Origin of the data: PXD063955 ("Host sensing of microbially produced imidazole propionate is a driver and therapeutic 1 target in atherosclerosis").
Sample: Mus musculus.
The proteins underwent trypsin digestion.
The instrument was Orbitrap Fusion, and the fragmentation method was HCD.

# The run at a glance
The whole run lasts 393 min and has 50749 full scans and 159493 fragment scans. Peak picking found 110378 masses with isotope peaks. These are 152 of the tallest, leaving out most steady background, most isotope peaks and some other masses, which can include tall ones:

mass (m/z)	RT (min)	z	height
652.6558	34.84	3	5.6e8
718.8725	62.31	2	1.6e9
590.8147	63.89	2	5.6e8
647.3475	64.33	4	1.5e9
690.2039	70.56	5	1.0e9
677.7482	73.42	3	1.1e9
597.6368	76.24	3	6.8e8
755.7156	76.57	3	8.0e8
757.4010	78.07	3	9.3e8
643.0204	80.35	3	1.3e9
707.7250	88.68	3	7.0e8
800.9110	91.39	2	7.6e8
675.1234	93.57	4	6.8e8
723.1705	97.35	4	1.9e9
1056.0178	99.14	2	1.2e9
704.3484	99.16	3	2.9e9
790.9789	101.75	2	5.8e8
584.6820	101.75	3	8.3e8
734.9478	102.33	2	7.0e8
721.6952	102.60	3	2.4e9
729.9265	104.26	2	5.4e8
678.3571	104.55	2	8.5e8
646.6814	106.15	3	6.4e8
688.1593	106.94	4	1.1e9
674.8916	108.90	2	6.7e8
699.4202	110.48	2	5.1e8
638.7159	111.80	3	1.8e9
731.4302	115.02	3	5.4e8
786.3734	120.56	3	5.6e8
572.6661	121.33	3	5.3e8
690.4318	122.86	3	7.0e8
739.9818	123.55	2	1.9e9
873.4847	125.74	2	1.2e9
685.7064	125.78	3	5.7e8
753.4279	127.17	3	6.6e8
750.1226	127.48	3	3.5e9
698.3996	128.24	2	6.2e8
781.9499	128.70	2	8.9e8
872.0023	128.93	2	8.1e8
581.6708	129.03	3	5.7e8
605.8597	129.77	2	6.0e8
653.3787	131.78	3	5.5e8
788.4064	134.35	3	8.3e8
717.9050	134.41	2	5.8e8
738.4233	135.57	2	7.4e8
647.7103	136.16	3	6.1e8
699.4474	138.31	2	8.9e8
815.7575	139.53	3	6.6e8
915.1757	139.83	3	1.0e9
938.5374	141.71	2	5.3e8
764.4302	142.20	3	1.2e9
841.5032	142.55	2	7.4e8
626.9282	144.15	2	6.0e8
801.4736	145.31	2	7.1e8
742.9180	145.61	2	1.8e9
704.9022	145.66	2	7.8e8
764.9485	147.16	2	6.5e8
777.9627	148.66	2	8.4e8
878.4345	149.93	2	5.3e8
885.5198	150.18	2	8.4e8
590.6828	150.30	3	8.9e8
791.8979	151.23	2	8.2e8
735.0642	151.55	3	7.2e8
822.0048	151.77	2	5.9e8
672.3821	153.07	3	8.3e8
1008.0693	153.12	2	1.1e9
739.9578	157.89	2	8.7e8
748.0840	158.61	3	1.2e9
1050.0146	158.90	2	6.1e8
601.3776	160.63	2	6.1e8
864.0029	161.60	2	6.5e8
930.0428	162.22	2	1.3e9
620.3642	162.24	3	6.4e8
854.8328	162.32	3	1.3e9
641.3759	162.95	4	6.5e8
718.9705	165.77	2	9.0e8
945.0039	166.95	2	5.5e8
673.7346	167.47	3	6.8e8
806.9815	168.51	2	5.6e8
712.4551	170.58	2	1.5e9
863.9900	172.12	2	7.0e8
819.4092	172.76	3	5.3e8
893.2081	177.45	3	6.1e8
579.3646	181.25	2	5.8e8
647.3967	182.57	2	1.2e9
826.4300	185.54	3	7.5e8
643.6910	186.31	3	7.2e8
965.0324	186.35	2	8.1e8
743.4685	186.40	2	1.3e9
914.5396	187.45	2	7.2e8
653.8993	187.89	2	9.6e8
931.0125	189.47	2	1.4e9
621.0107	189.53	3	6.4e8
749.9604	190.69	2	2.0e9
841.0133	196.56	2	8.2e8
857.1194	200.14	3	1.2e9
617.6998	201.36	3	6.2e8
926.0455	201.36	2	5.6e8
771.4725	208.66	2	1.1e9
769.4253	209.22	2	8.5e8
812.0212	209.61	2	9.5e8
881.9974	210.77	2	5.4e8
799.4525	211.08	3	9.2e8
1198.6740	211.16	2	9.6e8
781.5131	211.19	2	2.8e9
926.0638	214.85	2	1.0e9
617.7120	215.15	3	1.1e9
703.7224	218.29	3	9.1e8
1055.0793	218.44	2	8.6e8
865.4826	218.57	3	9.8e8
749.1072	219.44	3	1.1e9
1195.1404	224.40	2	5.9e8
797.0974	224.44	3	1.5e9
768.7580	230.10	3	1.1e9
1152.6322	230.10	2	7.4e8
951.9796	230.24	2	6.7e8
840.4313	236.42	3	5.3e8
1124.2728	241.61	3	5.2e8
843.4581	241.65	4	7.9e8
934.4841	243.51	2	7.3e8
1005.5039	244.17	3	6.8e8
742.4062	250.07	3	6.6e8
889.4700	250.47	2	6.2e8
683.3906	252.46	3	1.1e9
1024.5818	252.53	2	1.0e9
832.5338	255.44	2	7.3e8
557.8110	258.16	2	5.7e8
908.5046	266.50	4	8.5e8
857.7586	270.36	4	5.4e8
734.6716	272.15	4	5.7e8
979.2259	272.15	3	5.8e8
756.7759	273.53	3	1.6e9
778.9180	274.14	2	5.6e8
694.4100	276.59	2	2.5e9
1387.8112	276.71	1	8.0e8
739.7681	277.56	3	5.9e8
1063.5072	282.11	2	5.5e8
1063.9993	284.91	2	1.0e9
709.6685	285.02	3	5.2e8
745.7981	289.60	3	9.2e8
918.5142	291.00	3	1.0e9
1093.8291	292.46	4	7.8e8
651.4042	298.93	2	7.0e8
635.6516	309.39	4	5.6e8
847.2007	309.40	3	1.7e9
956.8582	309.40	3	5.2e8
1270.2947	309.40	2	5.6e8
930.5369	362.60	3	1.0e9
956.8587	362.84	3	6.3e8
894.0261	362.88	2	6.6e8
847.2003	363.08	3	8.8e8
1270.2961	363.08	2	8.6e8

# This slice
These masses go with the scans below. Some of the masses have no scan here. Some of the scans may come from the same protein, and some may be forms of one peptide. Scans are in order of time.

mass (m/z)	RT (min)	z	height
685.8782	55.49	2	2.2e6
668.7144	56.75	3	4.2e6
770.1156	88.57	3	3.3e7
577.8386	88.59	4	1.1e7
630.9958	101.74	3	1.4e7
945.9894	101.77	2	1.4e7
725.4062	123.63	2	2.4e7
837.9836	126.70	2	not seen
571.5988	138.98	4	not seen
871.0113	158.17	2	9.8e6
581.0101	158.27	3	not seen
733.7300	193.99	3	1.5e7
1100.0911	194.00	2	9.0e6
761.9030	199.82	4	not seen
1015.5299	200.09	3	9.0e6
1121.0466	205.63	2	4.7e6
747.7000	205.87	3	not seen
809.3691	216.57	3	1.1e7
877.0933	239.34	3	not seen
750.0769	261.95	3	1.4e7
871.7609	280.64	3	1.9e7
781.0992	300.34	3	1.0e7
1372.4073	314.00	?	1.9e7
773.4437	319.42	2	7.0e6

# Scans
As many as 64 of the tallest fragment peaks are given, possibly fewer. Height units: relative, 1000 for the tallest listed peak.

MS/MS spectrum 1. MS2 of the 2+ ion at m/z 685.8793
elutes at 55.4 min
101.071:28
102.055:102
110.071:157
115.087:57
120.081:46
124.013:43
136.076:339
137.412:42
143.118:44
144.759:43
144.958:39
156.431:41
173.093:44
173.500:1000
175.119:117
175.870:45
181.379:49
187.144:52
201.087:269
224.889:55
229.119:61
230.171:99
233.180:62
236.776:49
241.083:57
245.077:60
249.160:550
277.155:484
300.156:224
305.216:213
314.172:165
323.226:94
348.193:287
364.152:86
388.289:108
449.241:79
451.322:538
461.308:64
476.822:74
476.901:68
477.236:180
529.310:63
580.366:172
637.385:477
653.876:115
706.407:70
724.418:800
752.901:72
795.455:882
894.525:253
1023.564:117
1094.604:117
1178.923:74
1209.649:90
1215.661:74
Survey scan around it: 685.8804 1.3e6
Peaks accounted for: 451.322 [y1 +K[+304.2071]]; 580.366 [y2 +E]; 637.385 [y3 +G]; 724.418 [y4 +S]; 795.455 [y5 +A]; 894.525 [y6 +V]; 1023.564 [y7 +E]; 1094.604 [y8 +A]; 277.155 [b2 +YL]; 348.193 [b3 +A]; 477.236 [b4 +E]; 706.407 [y4-H2O]; 249.160 [a2]; 449.241 [a4]; 173.093 [int AE-CO]; 201.087 [int AE]; 229.119 [int EV]; 300.156 [int AEV]; 314.172 [int LAE]; 102.055 [imm E]; 136.076 [imm Y]; 305.216 [intact tag]
Assignment: YLAEVASGEK[+304.2071] (confidence 99%)

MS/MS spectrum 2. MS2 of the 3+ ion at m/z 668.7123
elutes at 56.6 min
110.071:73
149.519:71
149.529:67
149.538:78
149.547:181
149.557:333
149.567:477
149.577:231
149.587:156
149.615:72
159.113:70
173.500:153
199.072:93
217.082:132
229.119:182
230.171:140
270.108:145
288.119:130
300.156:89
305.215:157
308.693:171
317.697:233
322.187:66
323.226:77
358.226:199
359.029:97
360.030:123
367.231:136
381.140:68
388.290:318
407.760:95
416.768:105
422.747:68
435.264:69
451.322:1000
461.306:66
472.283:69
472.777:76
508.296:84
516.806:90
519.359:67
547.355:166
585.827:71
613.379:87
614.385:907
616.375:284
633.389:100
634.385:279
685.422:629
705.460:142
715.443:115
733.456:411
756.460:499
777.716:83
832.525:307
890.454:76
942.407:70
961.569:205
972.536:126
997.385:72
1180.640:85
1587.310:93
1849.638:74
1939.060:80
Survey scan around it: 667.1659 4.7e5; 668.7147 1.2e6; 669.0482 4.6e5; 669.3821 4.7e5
Peaks accounted for: 451.322 [y1 +K[+304.2071]]; 614.385 [y2 +Y]; 685.422 [y3 +A]; 756.460 [y4 +A]; 972.536 [y6 +SE]; 547.355 [b2 +K[+304.2071]N]; 634.385 [b3 +S]; 317.697 [b3^2]; 733.456 [b4 +V]; 367.231 [b4^2]; 832.525 [b5 +V]; 416.768 [b5^2]; 961.569 [b6 +E]; 516.806 [b7^2 +A]; 616.375 [b3-H2O]; 308.693 [b3-H2O^2]; 715.443 [b4-H2O]; 358.226 [b4-H2O^2]; 407.760 [b5-H2O^2]; 472.283 [b6-H2O^2]; 472.777 [b6-NH3^2]; 508.296 [b7-NH3^2]; 519.359 [a2]; 705.460 [a4]; 199.072 [int SE-H2O]; 217.082 [int SE]; 229.119 [int VE]; 270.108 [int EAS-H2O]; 288.119 [int EAS]; 300.156 [int VEA]; 305.215 [intact tag]
Assignment: K[+304.2071]NSVVEASEAAYK[+304.2071] (confidence 95%)

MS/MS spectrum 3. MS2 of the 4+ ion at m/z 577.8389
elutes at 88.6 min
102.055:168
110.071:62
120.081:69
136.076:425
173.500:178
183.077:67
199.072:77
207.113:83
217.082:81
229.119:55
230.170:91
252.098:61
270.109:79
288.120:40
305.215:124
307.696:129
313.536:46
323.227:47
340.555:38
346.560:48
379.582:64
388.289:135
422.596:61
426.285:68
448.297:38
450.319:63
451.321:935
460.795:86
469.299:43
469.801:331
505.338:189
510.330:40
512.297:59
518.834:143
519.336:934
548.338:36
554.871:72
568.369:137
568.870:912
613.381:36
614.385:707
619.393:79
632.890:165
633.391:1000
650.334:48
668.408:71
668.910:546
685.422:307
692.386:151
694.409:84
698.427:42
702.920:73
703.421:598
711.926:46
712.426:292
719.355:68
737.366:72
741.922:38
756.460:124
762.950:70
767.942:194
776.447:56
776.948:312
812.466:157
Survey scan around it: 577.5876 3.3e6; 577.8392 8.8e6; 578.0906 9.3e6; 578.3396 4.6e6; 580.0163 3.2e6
Compared with scan 2, this peptide measures about 304.21 Da heavier. The peaks in common include scan 2's y1, y2, y3 and y4. Moved by the same mass, divided by the ion's charge: that scan's b3^2 to 469.801, b4^2 to 519.336, b5^2 to 568.870, b7^2 to 668.910.
Peaks accounted for: 451.321 [y1 +K[+304.2071]]; 614.385 [y2 +Y]; 307.696 [y2^2]; 685.422 [y3 +A]; 756.460 [y4 +A]; 426.285 [b2^2 +[+304.2071]-K[+304.2071]N]; 469.801 [b3^2 +S]; 519.336 [b4^2 +V]; 568.870 [b5^2 +V]; 633.391 [b6^2 +E]; 668.910 [b7^2 +A]; 712.426 [b8^2 +S]; 776.948 [b9^2 +E]; 812.466 [b10^2 +A]; 460.795 [b3-H2O^2]; 510.330 [b4-H2O^2]; 703.421 [b8-H2O^2]; 767.942 [b9-H2O^2]; 199.072 [int SE-H2O]; 217.082 [int SE]; 229.119 [int VE]; 270.109 [int EAS-H2O]; 288.120 [int EAS]; 102.055 [imm E]; 136.076 [imm Y]; 305.215 [intact tag]
Assignment: [+304.2071]-K[+304.2071]NSVVEASEAAYK[+304.2071] (confidence 99%)

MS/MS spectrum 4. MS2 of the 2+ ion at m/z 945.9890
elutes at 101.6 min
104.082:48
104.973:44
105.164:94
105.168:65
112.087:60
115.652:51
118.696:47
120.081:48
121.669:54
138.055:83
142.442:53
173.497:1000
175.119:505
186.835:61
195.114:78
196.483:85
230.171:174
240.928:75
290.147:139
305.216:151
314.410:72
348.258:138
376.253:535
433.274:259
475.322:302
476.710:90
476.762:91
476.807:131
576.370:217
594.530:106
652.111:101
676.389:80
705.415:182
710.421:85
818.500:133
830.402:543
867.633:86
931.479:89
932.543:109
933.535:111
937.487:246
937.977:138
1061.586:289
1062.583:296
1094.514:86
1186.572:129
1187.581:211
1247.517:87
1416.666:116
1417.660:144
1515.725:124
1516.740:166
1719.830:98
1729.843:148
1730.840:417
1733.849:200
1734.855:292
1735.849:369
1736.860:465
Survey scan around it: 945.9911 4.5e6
Peaks accounted for: 175.119 [y1 +R]; 290.147 [y2 +D]; 830.402 [y7]; 1186.572 [y10 +LNE]; 1416.666 [y12 +TE]; 1515.725 [y13 +V]; 376.253 [b1 +[+304.2071]-A]; 475.322 [b2 +V]; 576.370 [b3 +T]; 705.415 [b4 +E]; 818.500 [b5 +L]; 932.543 [b6 +N]; 1061.586 [b7 +E]; 348.258 [a1]; 937.487 [parent-NH3^2]; 112.087 [imm R-NH3]; 305.216 [intact tag]; 1062.583 [b7 13C]; 1417.660 [y12 13C]; 1516.740 [y13 13C]
Assignment: [+304.2071]-AVTELNEPLSNEDR (confidence 99%)

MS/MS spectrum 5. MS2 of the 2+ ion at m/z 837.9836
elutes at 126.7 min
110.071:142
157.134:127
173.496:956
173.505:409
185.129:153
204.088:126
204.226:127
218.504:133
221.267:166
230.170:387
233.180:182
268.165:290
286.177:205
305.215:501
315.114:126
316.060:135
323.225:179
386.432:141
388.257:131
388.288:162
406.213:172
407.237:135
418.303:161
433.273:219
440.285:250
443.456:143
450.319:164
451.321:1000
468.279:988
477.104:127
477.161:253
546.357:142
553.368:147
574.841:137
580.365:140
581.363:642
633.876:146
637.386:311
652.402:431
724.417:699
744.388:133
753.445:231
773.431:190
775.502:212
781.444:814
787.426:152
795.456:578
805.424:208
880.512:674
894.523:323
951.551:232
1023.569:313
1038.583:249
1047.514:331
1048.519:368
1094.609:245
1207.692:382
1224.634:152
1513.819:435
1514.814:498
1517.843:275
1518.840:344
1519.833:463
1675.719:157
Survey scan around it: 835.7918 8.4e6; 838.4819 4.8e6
Relative to scan 1, the neutral mass is about 304.21 Da heavier. Recurring here: that scan's y1, y2, y3, y4, y5, y6, y7 and y8. Shifted by that mass: that scan's b2 to 581.363, b3 to 652.402, b4 to 781.444.
Peaks accounted for: 451.321 [y1 +K[+304.2071]]; 580.365 [y2 +E]; 637.386 [y3 +G]; 724.417 [y4 +S]; 795.456 [y5 +A]; 894.523 [y6 +V]; 1023.569 [y7 +E]; 1094.609 [y8 +A]; 1207.692 [y9 +L]; 468.279 [b1 +[+304.2071]-Y]; 581.363 [b2 +L]; 652.402 [b3 +A]; 781.444 [b4 +E]; 880.512 [b5 +V]; 951.551 [b6 +A]; 1038.583 [b7 +S]; 440.285 [a1]; 553.368 [a2]; 753.445 [a4]; 157.134 [int LA-CO]; 185.129 [int LA]; 305.215 [intact tag]
Assignment: [+304.2071]-YLAEVASGEK[+304.2071] (confidence 99%)

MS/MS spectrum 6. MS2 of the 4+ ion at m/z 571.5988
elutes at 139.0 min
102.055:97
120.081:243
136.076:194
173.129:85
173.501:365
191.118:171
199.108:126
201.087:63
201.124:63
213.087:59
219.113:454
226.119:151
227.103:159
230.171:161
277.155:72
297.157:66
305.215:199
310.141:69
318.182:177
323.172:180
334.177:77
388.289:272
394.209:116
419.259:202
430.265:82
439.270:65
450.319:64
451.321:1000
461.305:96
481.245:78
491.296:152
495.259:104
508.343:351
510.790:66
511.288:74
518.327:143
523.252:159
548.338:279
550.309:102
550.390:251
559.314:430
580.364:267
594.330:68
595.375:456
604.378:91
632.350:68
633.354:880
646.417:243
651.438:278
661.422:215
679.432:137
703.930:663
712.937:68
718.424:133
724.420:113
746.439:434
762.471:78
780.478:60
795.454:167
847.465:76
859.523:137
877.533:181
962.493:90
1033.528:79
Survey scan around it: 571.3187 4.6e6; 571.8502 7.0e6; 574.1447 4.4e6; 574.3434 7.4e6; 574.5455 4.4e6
Peaks accounted for: 451.321 [y1 +K[+304.2071]]; 550.390 [y2 +V]; 651.438 [y3 +T]; 780.478 [y4 +E]; 877.533 [y5 +P]; 439.270 [y5^2]; 712.937 [y7^2 +K[+304.2071]D]; 419.259 [b1 +[+304.2071]-N]; 518.327 [b2 +V]; 633.354 [b3 +D]; 746.439 [b4 +I]; 859.523 [b5 +L]; 646.417 [b6^2 +K[+304.2071]]; 703.930 [b7^2 +D]; 762.471 [y4-H2O]; 430.265 [y5-H2O^2]; 661.422 [int LK[+304.2071]D]; 102.055 [imm E]; 305.215 [intact tag]
Assignment: [+304.2071]-NVDILK[+304.2071]DPETVK[+304.2071] (confidence 99%)

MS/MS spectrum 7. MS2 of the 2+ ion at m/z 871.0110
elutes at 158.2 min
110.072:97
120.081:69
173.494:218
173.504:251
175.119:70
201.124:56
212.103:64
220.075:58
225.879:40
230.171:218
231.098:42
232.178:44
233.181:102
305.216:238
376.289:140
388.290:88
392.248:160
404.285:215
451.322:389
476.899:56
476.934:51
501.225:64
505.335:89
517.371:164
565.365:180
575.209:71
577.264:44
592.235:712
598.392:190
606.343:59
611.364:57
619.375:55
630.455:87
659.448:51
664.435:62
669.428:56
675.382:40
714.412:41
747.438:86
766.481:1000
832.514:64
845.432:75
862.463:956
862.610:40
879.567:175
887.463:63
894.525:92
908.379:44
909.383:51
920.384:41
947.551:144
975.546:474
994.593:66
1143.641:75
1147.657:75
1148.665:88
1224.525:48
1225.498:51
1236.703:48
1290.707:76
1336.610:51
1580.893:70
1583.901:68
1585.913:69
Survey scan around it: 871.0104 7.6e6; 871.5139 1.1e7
Peaks accounted for: 451.322 [y1 +K[+304.2071]]; 598.392 [y2 +F]; 669.428 [y3 +A]; 766.481 [y4 +P]; 879.567 [y5 +I]; 994.593 [y6 +D]; 1236.703 [y8 +NQ]; 392.248 [b1 +[+304.2071]-S]; 505.335 [b2 +L]; 619.375 [b3 +N]; 747.438 [b4 +Q]; 862.463 [b5 +D]; 975.546 [b6 +I]; 1143.641 [b8 +PA]; 1290.707 [b9 +F]; 845.432 [b5-NH3]; 947.551 [a6]; 120.081 [imm F]; 305.216 [intact tag]
Assignment: [+304.2071]-SLNQDIPAFK[+304.2071] (confidence 99%)

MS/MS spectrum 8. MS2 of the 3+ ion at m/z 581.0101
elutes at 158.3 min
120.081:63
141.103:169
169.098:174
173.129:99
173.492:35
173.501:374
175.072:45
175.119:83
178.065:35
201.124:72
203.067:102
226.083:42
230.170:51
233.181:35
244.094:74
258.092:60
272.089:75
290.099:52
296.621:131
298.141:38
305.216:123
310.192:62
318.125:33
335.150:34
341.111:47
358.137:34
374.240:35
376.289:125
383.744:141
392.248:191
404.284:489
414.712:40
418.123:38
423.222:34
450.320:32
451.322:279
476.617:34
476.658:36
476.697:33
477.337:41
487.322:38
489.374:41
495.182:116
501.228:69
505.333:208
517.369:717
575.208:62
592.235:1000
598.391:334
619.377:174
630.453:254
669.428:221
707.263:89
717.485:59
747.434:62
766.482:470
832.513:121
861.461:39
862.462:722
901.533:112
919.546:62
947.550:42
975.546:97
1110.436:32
The same neutral mass as scan 7, at another charge and at about the same time. The peaks in common include scan 7's b3, b4, b5, b6, y1, y2, y3 and y4.
Peaks accounted for: 451.322 [y1 +K[+304.2071]]; 598.391 [y2 +F]; 669.428 [y3 +A]; 766.482 [y4 +P]; 383.744 [y4^2]; 392.248 [b1 +[+304.2071]-S]; 505.333 [b2 +L]; 619.377 [b3 +N]; 747.434 [b4 +Q]; 862.462 [b5 +D]; 975.546 [b6 +I]; 487.322 [b2-H2O]; 477.337 [a2]; 947.550 [a6]; 358.137 [int NQD]; 120.081 [imm F]; 305.216 [intact tag]
Assignment: [+304.2071]-SLNQDIPAFK[+304.2071] (confidence 99%)

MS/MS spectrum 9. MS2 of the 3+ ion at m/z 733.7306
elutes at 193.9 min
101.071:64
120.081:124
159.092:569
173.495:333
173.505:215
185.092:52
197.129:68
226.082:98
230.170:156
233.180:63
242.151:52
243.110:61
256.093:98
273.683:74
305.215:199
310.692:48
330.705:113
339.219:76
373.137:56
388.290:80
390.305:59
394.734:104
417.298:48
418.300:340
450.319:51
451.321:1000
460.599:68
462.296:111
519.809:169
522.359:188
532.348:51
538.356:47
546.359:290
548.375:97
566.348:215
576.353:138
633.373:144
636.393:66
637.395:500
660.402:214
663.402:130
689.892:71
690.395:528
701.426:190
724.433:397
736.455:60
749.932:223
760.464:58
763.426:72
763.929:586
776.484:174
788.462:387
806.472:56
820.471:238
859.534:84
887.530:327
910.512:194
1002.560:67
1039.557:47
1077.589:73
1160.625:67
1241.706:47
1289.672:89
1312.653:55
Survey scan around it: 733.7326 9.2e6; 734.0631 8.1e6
Peaks accounted for: 451.321 [y1 +K[+304.2071]]; 637.395 [y2 +W]; 724.433 [y3 +S]; 910.512 [y4 +W]; 1039.557 [y5 +E]; 1312.653 [y8 +N[+0.9840]GT]; 418.300 [b1 +[+304.2071]-L]; 546.359 [b2 +Q]; 660.402 [b3 +N]; 788.462 [b4 +Q]; 887.530 [b5 +V]; 1002.560 [b6 +N[+0.9840]]; 1160.625 [b8 +GT]; 1289.672 [b9 +E]; 310.692 [y2-NH3^2]; 390.305 [a1]; 760.464 [a4]; 859.534 [a5]; 243.110 [int QN]; 101.071 [imm Q]; 159.092 [imm W]; 305.215 [intact tag]
Assignment: [+304.2071]-LQNQVN[+0.9840]GTEWSWK[+304.2071] (confidence 99%)

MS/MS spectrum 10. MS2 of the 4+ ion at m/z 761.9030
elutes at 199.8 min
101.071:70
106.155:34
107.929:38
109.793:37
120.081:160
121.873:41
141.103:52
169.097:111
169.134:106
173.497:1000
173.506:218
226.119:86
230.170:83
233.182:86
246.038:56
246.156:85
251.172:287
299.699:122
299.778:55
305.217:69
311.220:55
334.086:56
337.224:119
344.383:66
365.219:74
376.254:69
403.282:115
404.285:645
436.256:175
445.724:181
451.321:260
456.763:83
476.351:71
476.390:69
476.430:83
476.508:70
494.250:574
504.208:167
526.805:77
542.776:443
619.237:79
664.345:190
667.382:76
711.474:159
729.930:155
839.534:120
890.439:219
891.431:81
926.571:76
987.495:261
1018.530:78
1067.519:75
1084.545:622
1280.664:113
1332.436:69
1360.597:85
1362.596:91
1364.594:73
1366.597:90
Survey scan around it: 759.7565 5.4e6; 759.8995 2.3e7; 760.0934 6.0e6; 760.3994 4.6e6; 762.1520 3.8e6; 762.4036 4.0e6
Peaks accounted for: 664.345 [y6]; 890.439 [y8 +PE]; 445.724 [y8^2]; 987.495 [y9 +P]; 494.250 [y9^2]; 1084.545 [y10 +P]; 542.776 [y10^2]; 1280.664 [y12 +PV]; 404.285 [b1 +[+304.2071]-V]; 711.474 [b4 +PPL]; 839.534 [b5 +Q]; 926.571 [b6 +S]; 1067.519 [y10-NH3]; 141.103 [int PA-CO]; 169.097 [int PA]; 226.119 [int GPA]; 365.219 [int PAPV]; 436.256 [int PPLQ]; 101.071 [imm Q]; 120.081 [imm F]; 305.217 [intact tag]
Assignment: [+304.2071]-VPPLQSSGPAC[+57.0215]PTPAPVPPPEAPSSFR (confidence 90%)

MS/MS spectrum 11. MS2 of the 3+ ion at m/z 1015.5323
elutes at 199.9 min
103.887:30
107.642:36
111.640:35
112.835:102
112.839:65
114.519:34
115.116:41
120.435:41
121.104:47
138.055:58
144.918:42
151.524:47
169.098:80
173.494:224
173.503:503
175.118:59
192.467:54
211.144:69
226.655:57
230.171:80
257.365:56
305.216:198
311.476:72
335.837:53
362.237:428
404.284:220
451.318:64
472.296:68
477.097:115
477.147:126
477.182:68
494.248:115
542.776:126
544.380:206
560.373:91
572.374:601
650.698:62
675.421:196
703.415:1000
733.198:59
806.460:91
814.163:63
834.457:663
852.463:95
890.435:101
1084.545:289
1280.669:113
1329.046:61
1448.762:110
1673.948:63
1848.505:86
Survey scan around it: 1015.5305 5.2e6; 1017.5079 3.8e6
The same neutral mass as scan 10, at another charge and at about the same time. Recurring here: scan 10's b1, y8, y9^2, y10, y10^2 and y12.
Peaks accounted for: 175.118 [y1 +R]; 890.435 [y8]; 494.248 [y9^2 +P]; 1084.545 [y10 +P]; 542.776 [y10^2]; 1280.669 [y12 +PV]; 1448.762 [y14 +PA]; 404.284 [b1 +[+304.2071]-V]; 305.216 [intact tag]
Assignment: [+304.2071]-VPPLQSSGPAC[+57.0215]PTPAPVPPPEAPSSFR (confidence 90%)

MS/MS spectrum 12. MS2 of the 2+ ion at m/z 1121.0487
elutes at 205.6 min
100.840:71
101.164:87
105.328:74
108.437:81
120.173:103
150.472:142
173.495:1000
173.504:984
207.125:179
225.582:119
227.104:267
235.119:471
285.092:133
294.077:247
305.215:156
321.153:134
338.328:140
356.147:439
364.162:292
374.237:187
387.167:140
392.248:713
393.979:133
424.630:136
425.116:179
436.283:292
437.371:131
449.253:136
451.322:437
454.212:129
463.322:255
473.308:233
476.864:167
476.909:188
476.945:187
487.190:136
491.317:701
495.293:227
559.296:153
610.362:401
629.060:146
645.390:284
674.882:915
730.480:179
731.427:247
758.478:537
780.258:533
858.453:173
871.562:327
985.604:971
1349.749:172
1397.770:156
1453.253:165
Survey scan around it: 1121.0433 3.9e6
Peaks accounted for: 294.077 [y2 +C[+57.0215]D]; 425.116 [y3 +M]; 780.258 [y6 +PEE]; 392.248 [b1 +[+304.2071]-S]; 491.317 [b2 +V]; 645.390 [b4 +PG]; 758.478 [b5 +I]; 871.562 [b6 +L]; 985.604 [b7 +N]; 610.362 [b9^2 +PH]; 674.882 [b10^2 +E]; 731.427 [b11^2 +I]; 473.308 [b2-H2O]; 463.322 [a2]; 730.480 [a5]; 207.125 [int PH-CO]; 227.104 [int PE]; 235.119 [int PH]; 356.147 [int PEE]; 364.162 [int PHE]; 487.190 [int PEEM]; 495.293 [int PGILN]; 305.215 [intact tag]
Assignment: [+304.2071]-SVPGILNPHEIPEEMC[+57.0215]D (confidence 99%)

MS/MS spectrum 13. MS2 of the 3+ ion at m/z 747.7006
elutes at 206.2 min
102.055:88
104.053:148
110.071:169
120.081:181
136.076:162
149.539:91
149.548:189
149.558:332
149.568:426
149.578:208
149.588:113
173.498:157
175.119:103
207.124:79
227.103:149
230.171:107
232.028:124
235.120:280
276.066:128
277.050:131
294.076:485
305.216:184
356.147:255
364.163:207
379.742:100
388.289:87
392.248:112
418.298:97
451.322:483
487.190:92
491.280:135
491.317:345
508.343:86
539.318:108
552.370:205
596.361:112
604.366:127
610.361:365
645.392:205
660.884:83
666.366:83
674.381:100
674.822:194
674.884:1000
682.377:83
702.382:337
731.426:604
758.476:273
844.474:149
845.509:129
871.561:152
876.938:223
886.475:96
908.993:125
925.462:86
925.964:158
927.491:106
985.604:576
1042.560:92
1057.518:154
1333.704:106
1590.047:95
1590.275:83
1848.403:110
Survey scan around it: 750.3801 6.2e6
Same neutral mass as scan 12, in a different charge state. Recurring here: scan 12's b4, b5, b6, b7, b9^2, b10^2, b11^2 and y2.
Peaks accounted for: 294.076 [y2 +C[+57.0215]D]; 392.248 [b1 +[+304.2071]-S]; 491.317 [b2 +V]; 645.392 [b4 +PG]; 758.476 [b5 +I]; 871.561 [b6 +L]; 985.604 [b7 +N]; 610.361 [b9^2 +PH]; 674.884 [b10^2 +E]; 731.426 [b11^2 +I]; 844.474 [b13^2 +PE]; 908.993 [b14^2 +E]; 276.066 [y2-H2O]; 666.366 [b10-NH3^2]; 356.147 [int PEE]; 364.163 [int PHE]; 487.190 [int PEEM]; 102.055 [imm E]; 104.053 [imm M]; 110.071 [imm H]; 305.216 [intact tag]
Assignment: [+304.2071]-SVPGILNPHEIPEEMC[+57.0215]D (confidence 99%)

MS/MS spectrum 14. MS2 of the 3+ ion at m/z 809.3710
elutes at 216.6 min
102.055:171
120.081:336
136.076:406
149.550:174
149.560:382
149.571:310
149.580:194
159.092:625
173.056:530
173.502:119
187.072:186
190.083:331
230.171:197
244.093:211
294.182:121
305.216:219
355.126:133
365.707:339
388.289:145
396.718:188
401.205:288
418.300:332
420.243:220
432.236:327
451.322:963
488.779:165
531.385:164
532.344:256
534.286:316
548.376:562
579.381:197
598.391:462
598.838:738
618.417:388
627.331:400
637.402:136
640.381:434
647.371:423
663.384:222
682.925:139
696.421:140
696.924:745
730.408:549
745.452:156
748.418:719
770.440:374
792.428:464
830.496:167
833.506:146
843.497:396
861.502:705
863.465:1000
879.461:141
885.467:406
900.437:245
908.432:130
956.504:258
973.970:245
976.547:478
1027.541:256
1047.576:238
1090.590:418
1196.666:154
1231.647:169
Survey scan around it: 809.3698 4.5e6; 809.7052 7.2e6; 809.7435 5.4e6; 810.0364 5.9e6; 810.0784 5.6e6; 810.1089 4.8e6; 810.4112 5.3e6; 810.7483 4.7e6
Peaks accounted for: 190.083 [y2 +GN]; 420.243 [b1 +[+304.2071]-D]; 534.286 [b2 +N]; 647.371 [b3 +L]; 748.418 [b4 +T]; 861.502 [b5 +L]; 1047.576 [b6 +W]; 173.056 [y2-NH3]; 730.408 [b4-H2O]; 843.497 [b5-H2O]; 833.506 [a5]; 244.093 [int GEG]; 102.055 [imm E]; 159.092 [imm W]; 305.216 [intact tag]
Assignment: [+304.2071]-DNLTLWTSDQQDEEAGEGN (confidence 90%)
Probably co-isolated: [+304.2071]-LNMEAINYM[+15.9949]AADGDFK[+304.2071] (3+, m/z 809.74): 451.322 [y1]; 532.344 [b2]; 598.391 [y2]; 663.384 [b3]; 770.440 [y4]; 792.428 [b4]; 863.465 [b5]; 885.467 [y5]; 956.504 [y6]; 976.547 [b6]; 1027.541 [y7]; 1090.590 [b7]

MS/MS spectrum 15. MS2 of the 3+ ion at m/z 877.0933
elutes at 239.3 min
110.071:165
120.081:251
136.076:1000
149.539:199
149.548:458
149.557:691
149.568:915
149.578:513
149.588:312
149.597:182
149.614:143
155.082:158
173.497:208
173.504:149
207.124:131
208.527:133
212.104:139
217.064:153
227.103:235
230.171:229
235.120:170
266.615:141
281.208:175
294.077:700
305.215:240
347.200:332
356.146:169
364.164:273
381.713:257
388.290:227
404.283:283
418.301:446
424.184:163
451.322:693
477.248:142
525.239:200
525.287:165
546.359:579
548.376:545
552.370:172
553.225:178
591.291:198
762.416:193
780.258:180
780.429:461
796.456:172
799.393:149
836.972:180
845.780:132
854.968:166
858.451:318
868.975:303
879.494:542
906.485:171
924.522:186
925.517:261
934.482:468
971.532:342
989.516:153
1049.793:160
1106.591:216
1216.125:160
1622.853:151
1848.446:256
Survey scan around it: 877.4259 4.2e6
Compared with scan 12, the neutral mass is about 388.18 Da heavier. Shared peaks include that scan's y2 and y6. Shifted by that mass, divided by the ion's charge: scan 12's b1 to 780.429 (b4 here), b2 to 879.494 (b5 here), b10^2 to 868.975 (b13^2 here), b11^2 to 925.517 (b14^2 here).
Peaks accounted for: 294.077 [y2 +C[+57.0215]D]; 780.258 [y6]; 418.301 [b1 +[+304.2071]-L]; 546.359 [b2 +Q]; 780.429 [b4 +M[+15.9949]S]; 879.494 [b5 +V]; 868.975 [b13^2]; 925.517 [b14^2 +I]; 762.416 [b4-H2O]; 356.146 [int PEE]; 364.164 [int PHE]; 477.248 [int PHEI]; 110.071 [imm H]; 305.215 [intact tag]
Assignment: [+304.2071]-LQM[+15.9949]SVPGILNPHEIPEEMC[+57.0215]D (confidence 90%)

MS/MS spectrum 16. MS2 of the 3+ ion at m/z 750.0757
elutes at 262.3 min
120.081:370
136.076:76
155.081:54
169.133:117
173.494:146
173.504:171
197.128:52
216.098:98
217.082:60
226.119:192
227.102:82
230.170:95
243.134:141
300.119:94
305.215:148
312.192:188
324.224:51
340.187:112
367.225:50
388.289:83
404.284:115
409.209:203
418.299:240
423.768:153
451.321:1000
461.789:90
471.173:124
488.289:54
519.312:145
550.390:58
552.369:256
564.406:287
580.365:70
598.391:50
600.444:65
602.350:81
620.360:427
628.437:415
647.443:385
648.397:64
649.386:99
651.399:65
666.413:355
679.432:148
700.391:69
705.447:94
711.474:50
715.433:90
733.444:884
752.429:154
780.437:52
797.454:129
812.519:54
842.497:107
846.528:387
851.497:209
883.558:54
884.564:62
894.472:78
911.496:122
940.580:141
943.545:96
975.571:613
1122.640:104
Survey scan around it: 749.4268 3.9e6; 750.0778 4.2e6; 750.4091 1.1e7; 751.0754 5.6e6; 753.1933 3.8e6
Peaks accounted for: 451.321 [y1 +K[+304.2071]]; 552.369 [y2 +T]; 666.413 [y3 +N]; 797.454 [y4 +M]; 911.496 [y5 +N]; 404.284 [b1 +[+304.2071]-V]; 519.312 [b2 +D]; 620.360 [b3 +T]; 733.444 [b4 +I]; 846.528 [b5 +L]; 975.571 [b6 +E]; 1122.640 [b7 +F]; 648.397 [y3-H2O]; 649.386 [y3-NH3]; 894.472 [y5-NH3]; 602.350 [b3-H2O]; 715.433 [b4-H2O]; 705.447 [a4]; 216.098 [int SQ]; 217.082 [int DT]; 243.134 [int LE]; 120.081 [imm F]; 305.215 [intact tag]
Assignment: [+304.2071]-VDTILEFSQNMNTK[+304.2071] (confidence 99%)

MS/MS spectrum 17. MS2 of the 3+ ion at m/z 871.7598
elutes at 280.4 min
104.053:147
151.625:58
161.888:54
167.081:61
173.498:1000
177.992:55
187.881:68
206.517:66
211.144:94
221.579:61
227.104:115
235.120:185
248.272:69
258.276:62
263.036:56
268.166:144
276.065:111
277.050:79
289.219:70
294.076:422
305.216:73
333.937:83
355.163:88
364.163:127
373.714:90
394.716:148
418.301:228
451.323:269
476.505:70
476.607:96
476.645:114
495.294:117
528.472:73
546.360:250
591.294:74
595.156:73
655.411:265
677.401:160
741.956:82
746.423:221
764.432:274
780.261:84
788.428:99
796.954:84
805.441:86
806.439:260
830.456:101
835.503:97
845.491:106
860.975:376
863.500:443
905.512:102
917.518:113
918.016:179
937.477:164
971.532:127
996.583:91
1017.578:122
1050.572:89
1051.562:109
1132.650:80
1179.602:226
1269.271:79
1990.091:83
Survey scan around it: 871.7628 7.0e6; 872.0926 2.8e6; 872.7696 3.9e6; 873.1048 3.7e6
Against scan 15, the neutral mass is about 16.00 Da lighter. Shared peaks include that scan's b1, b2, y2 and y6. Moved by the same mass, divided by the ion's charge: that scan's b4 to 764.432, b5 to 863.500, b13^2 to 860.975, b14^2 to 917.518.
Peaks accounted for: 294.076 [y2 +C[+57.0215]D]; 780.261 [y6]; 418.301 [b1 +[+304.2071]-L]; 546.360 [b2 +Q]; 677.401 [b3 +M]; 764.432 [b4 +S]; 863.500 [b5 +V]; 1017.578 [b7 +PG]; 860.975 [b13^2]; 917.518 [b14^2 +I]; 276.065 [y2-H2O]; 746.423 [b4-H2O]; 845.491 [b5-H2O]; 835.503 [a5]; 268.166 [int PGI]; 364.163 [int PHE]; 495.294 [int PGILN]; 104.053 [imm M]; 305.216 [intact tag]; 918.016 [b14^2 13C]
Assignment: [+304.2071]-LQMSVPGILNPHEIPEEMC[+57.0215]D (confidence 90%)

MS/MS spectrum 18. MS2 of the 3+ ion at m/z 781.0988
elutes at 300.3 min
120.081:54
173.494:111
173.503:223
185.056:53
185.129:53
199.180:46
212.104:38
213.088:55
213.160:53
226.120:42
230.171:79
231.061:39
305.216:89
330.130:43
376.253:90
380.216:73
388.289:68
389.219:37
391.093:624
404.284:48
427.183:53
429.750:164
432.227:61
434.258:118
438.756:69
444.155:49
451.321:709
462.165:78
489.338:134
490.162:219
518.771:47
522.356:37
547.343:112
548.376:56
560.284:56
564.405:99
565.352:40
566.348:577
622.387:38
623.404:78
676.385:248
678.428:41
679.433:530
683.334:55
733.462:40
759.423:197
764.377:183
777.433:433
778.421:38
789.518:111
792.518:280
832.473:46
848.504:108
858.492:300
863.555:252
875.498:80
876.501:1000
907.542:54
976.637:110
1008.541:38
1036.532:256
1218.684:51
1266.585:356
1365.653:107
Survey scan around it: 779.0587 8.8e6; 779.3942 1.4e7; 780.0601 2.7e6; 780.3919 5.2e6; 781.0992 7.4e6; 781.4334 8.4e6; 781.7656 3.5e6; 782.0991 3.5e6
Peaks accounted for: 451.321 [y1 +K[+304.2071]]; 566.348 [y2 +D]; 679.433 [y3 +L]; 792.518 [y4 +L]; 863.555 [y5 +A]; 976.637 [y6 +L]; 434.258 [b1 +[+304.2071]-E]; 547.343 [b2 +L]; 676.385 [b3 +E]; 777.433 [b4 +T]; 876.501 [b5 +V]; 1036.532 [b6 +C[+57.0215]]; 1266.585 [b8 +N[+0.9840]D]; 1365.653 [b9 +V]; 759.423 [b4-H2O]; 858.492 [b5-H2O]; 848.504 [a5]; 1008.541 [a6]; 185.129 [int LA]; 213.160 [int VL]; 231.061 [int N[+0.9840]D]; 330.130 [int N[+0.9840]DV]; 391.093 [int C[+57.0215]N[+0.9840]D]; 490.162 [int VC[+57.0215]N[+0.9840]D]; 305.216 [intact tag]
Assignment: [+304.2071]-ELETVC[+57.0215]N[+0.9840]DVLALLDK[+304.2071] (confidence 95%)

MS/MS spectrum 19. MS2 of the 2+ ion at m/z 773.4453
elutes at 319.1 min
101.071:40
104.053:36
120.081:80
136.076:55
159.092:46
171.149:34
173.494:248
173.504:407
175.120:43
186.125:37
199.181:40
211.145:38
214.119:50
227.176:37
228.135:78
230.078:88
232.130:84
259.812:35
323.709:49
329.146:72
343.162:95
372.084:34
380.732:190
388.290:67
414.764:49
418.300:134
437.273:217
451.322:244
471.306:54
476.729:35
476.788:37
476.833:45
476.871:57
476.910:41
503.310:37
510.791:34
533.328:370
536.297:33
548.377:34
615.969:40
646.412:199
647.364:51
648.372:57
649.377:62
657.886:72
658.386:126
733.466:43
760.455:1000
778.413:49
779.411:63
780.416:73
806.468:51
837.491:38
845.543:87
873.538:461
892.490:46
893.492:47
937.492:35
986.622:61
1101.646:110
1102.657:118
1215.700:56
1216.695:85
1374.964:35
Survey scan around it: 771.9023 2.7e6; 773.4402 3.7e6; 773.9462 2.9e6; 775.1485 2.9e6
Peaks accounted for: 232.130 [y2 +VN]; 418.300 [b1 +[+304.2071]-L]; 533.328 [b2 +D]; 646.412 [b3 +I]; 760.455 [b4 +N]; 873.538 [b5 +L]; 986.622 [b6 +L]; 1101.646 [b7 +D]; 1215.700 [b8 +N]; 214.119 [y2-H2O]; 845.543 [a5]; 329.146 [int DNV]; 343.162 [int DIN]; 1102.657 [b7 13C]
Assignment: [+304.2071]-LDINLLDNVVN (confidence 99%)

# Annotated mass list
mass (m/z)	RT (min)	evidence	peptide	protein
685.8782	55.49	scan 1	YLAEVASGEK[+304.2071]	Ywhah
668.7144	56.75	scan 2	K[+304.2071]NSVVEASEAAYK[+304.2071]	Ywhah
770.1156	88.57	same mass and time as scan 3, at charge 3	[+304.2071]-K[+304.2071]NSVVEASEAAYK[+304.2071]	Ywhah
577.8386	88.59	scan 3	[+304.2071]-K[+304.2071]NSVVEASEAAYK[+304.2071]	Ywhah
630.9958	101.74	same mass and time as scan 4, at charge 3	[+304.2071]-AVTELNEPLSNEDR	Ywhah
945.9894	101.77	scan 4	[+304.2071]-AVTELNEPLSNEDR	Ywhah
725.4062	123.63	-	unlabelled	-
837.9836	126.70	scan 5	[+304.2071]-YLAEVASGEK[+304.2071]	Ywhah
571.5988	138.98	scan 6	[+304.2071]-NVDILK[+304.2071]DPETVK[+304.2071]	Xpo1
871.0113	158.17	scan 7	[+304.2071]-SLNQDIPAFK[+304.2071]	Xpo1
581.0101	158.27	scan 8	[+304.2071]-SLNQDIPAFK[+304.2071]	Xpo1
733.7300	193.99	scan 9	[+304.2071]-LQNQVN[+0.9840]GTEWSWK[+304.2071]	Xpo1
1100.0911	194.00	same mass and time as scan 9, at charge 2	[+304.2071]-LQNQVN[+0.9840]GTEWSWK[+304.2071]	Xpo1
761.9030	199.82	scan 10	[+304.2071]-VPPLQSSGPAC[+57.0215]PTPAPVPPPEAPSSFR	Pelp1
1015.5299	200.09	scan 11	[+304.2071]-VPPLQSSGPAC[+57.0215]PTPAPVPPPEAPSSFR	Pelp1
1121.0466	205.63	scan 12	[+304.2071]-SVPGILNPHEIPEEMC[+57.0215]D	Xpo1
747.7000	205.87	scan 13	[+304.2071]-SVPGILNPHEIPEEMC[+57.0215]D	Xpo1
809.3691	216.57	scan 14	[+304.2071]-DNLTLWTSDQQDEEAGEGN	Ywhah
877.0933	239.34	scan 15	[+304.2071]-LQM[+15.9949]SVPGILNPHEIPEEMC[+57.0215]D	Xpo1
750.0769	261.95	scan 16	[+304.2071]-VDTILEFSQNMNTK[+304.2071]	Xpo1
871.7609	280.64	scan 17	[+304.2071]-LQMSVPGILNPHEIPEEMC[+57.0215]D	Xpo1
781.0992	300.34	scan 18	[+304.2071]-ELETVC[+57.0215]N[+0.9840]DVLALLDK[+304.2071]	Ywhah
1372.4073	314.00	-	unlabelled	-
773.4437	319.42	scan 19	[+304.2071]-LDINLLDNVVN	Xpo1

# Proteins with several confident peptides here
- Scans 1, 2, 3, 4, 5, 14 and 18: 5 peptides of 14-3-3 protein eta (Ywhah, P68510). These scans cover residues 29-42, 92-106, 133-155 and 228-246 of its 246 residues.
- Scans 6, 7, 8, 9, 12, 13, 15, 16, 17 and 19: 7 peptides of Exportin-1 (Xpo1, Q6P5F9). These scans cover residues 23-33, 63-76, 480-492, 675-686, 1003-1012 and 1052-1071 of its 1071 residues.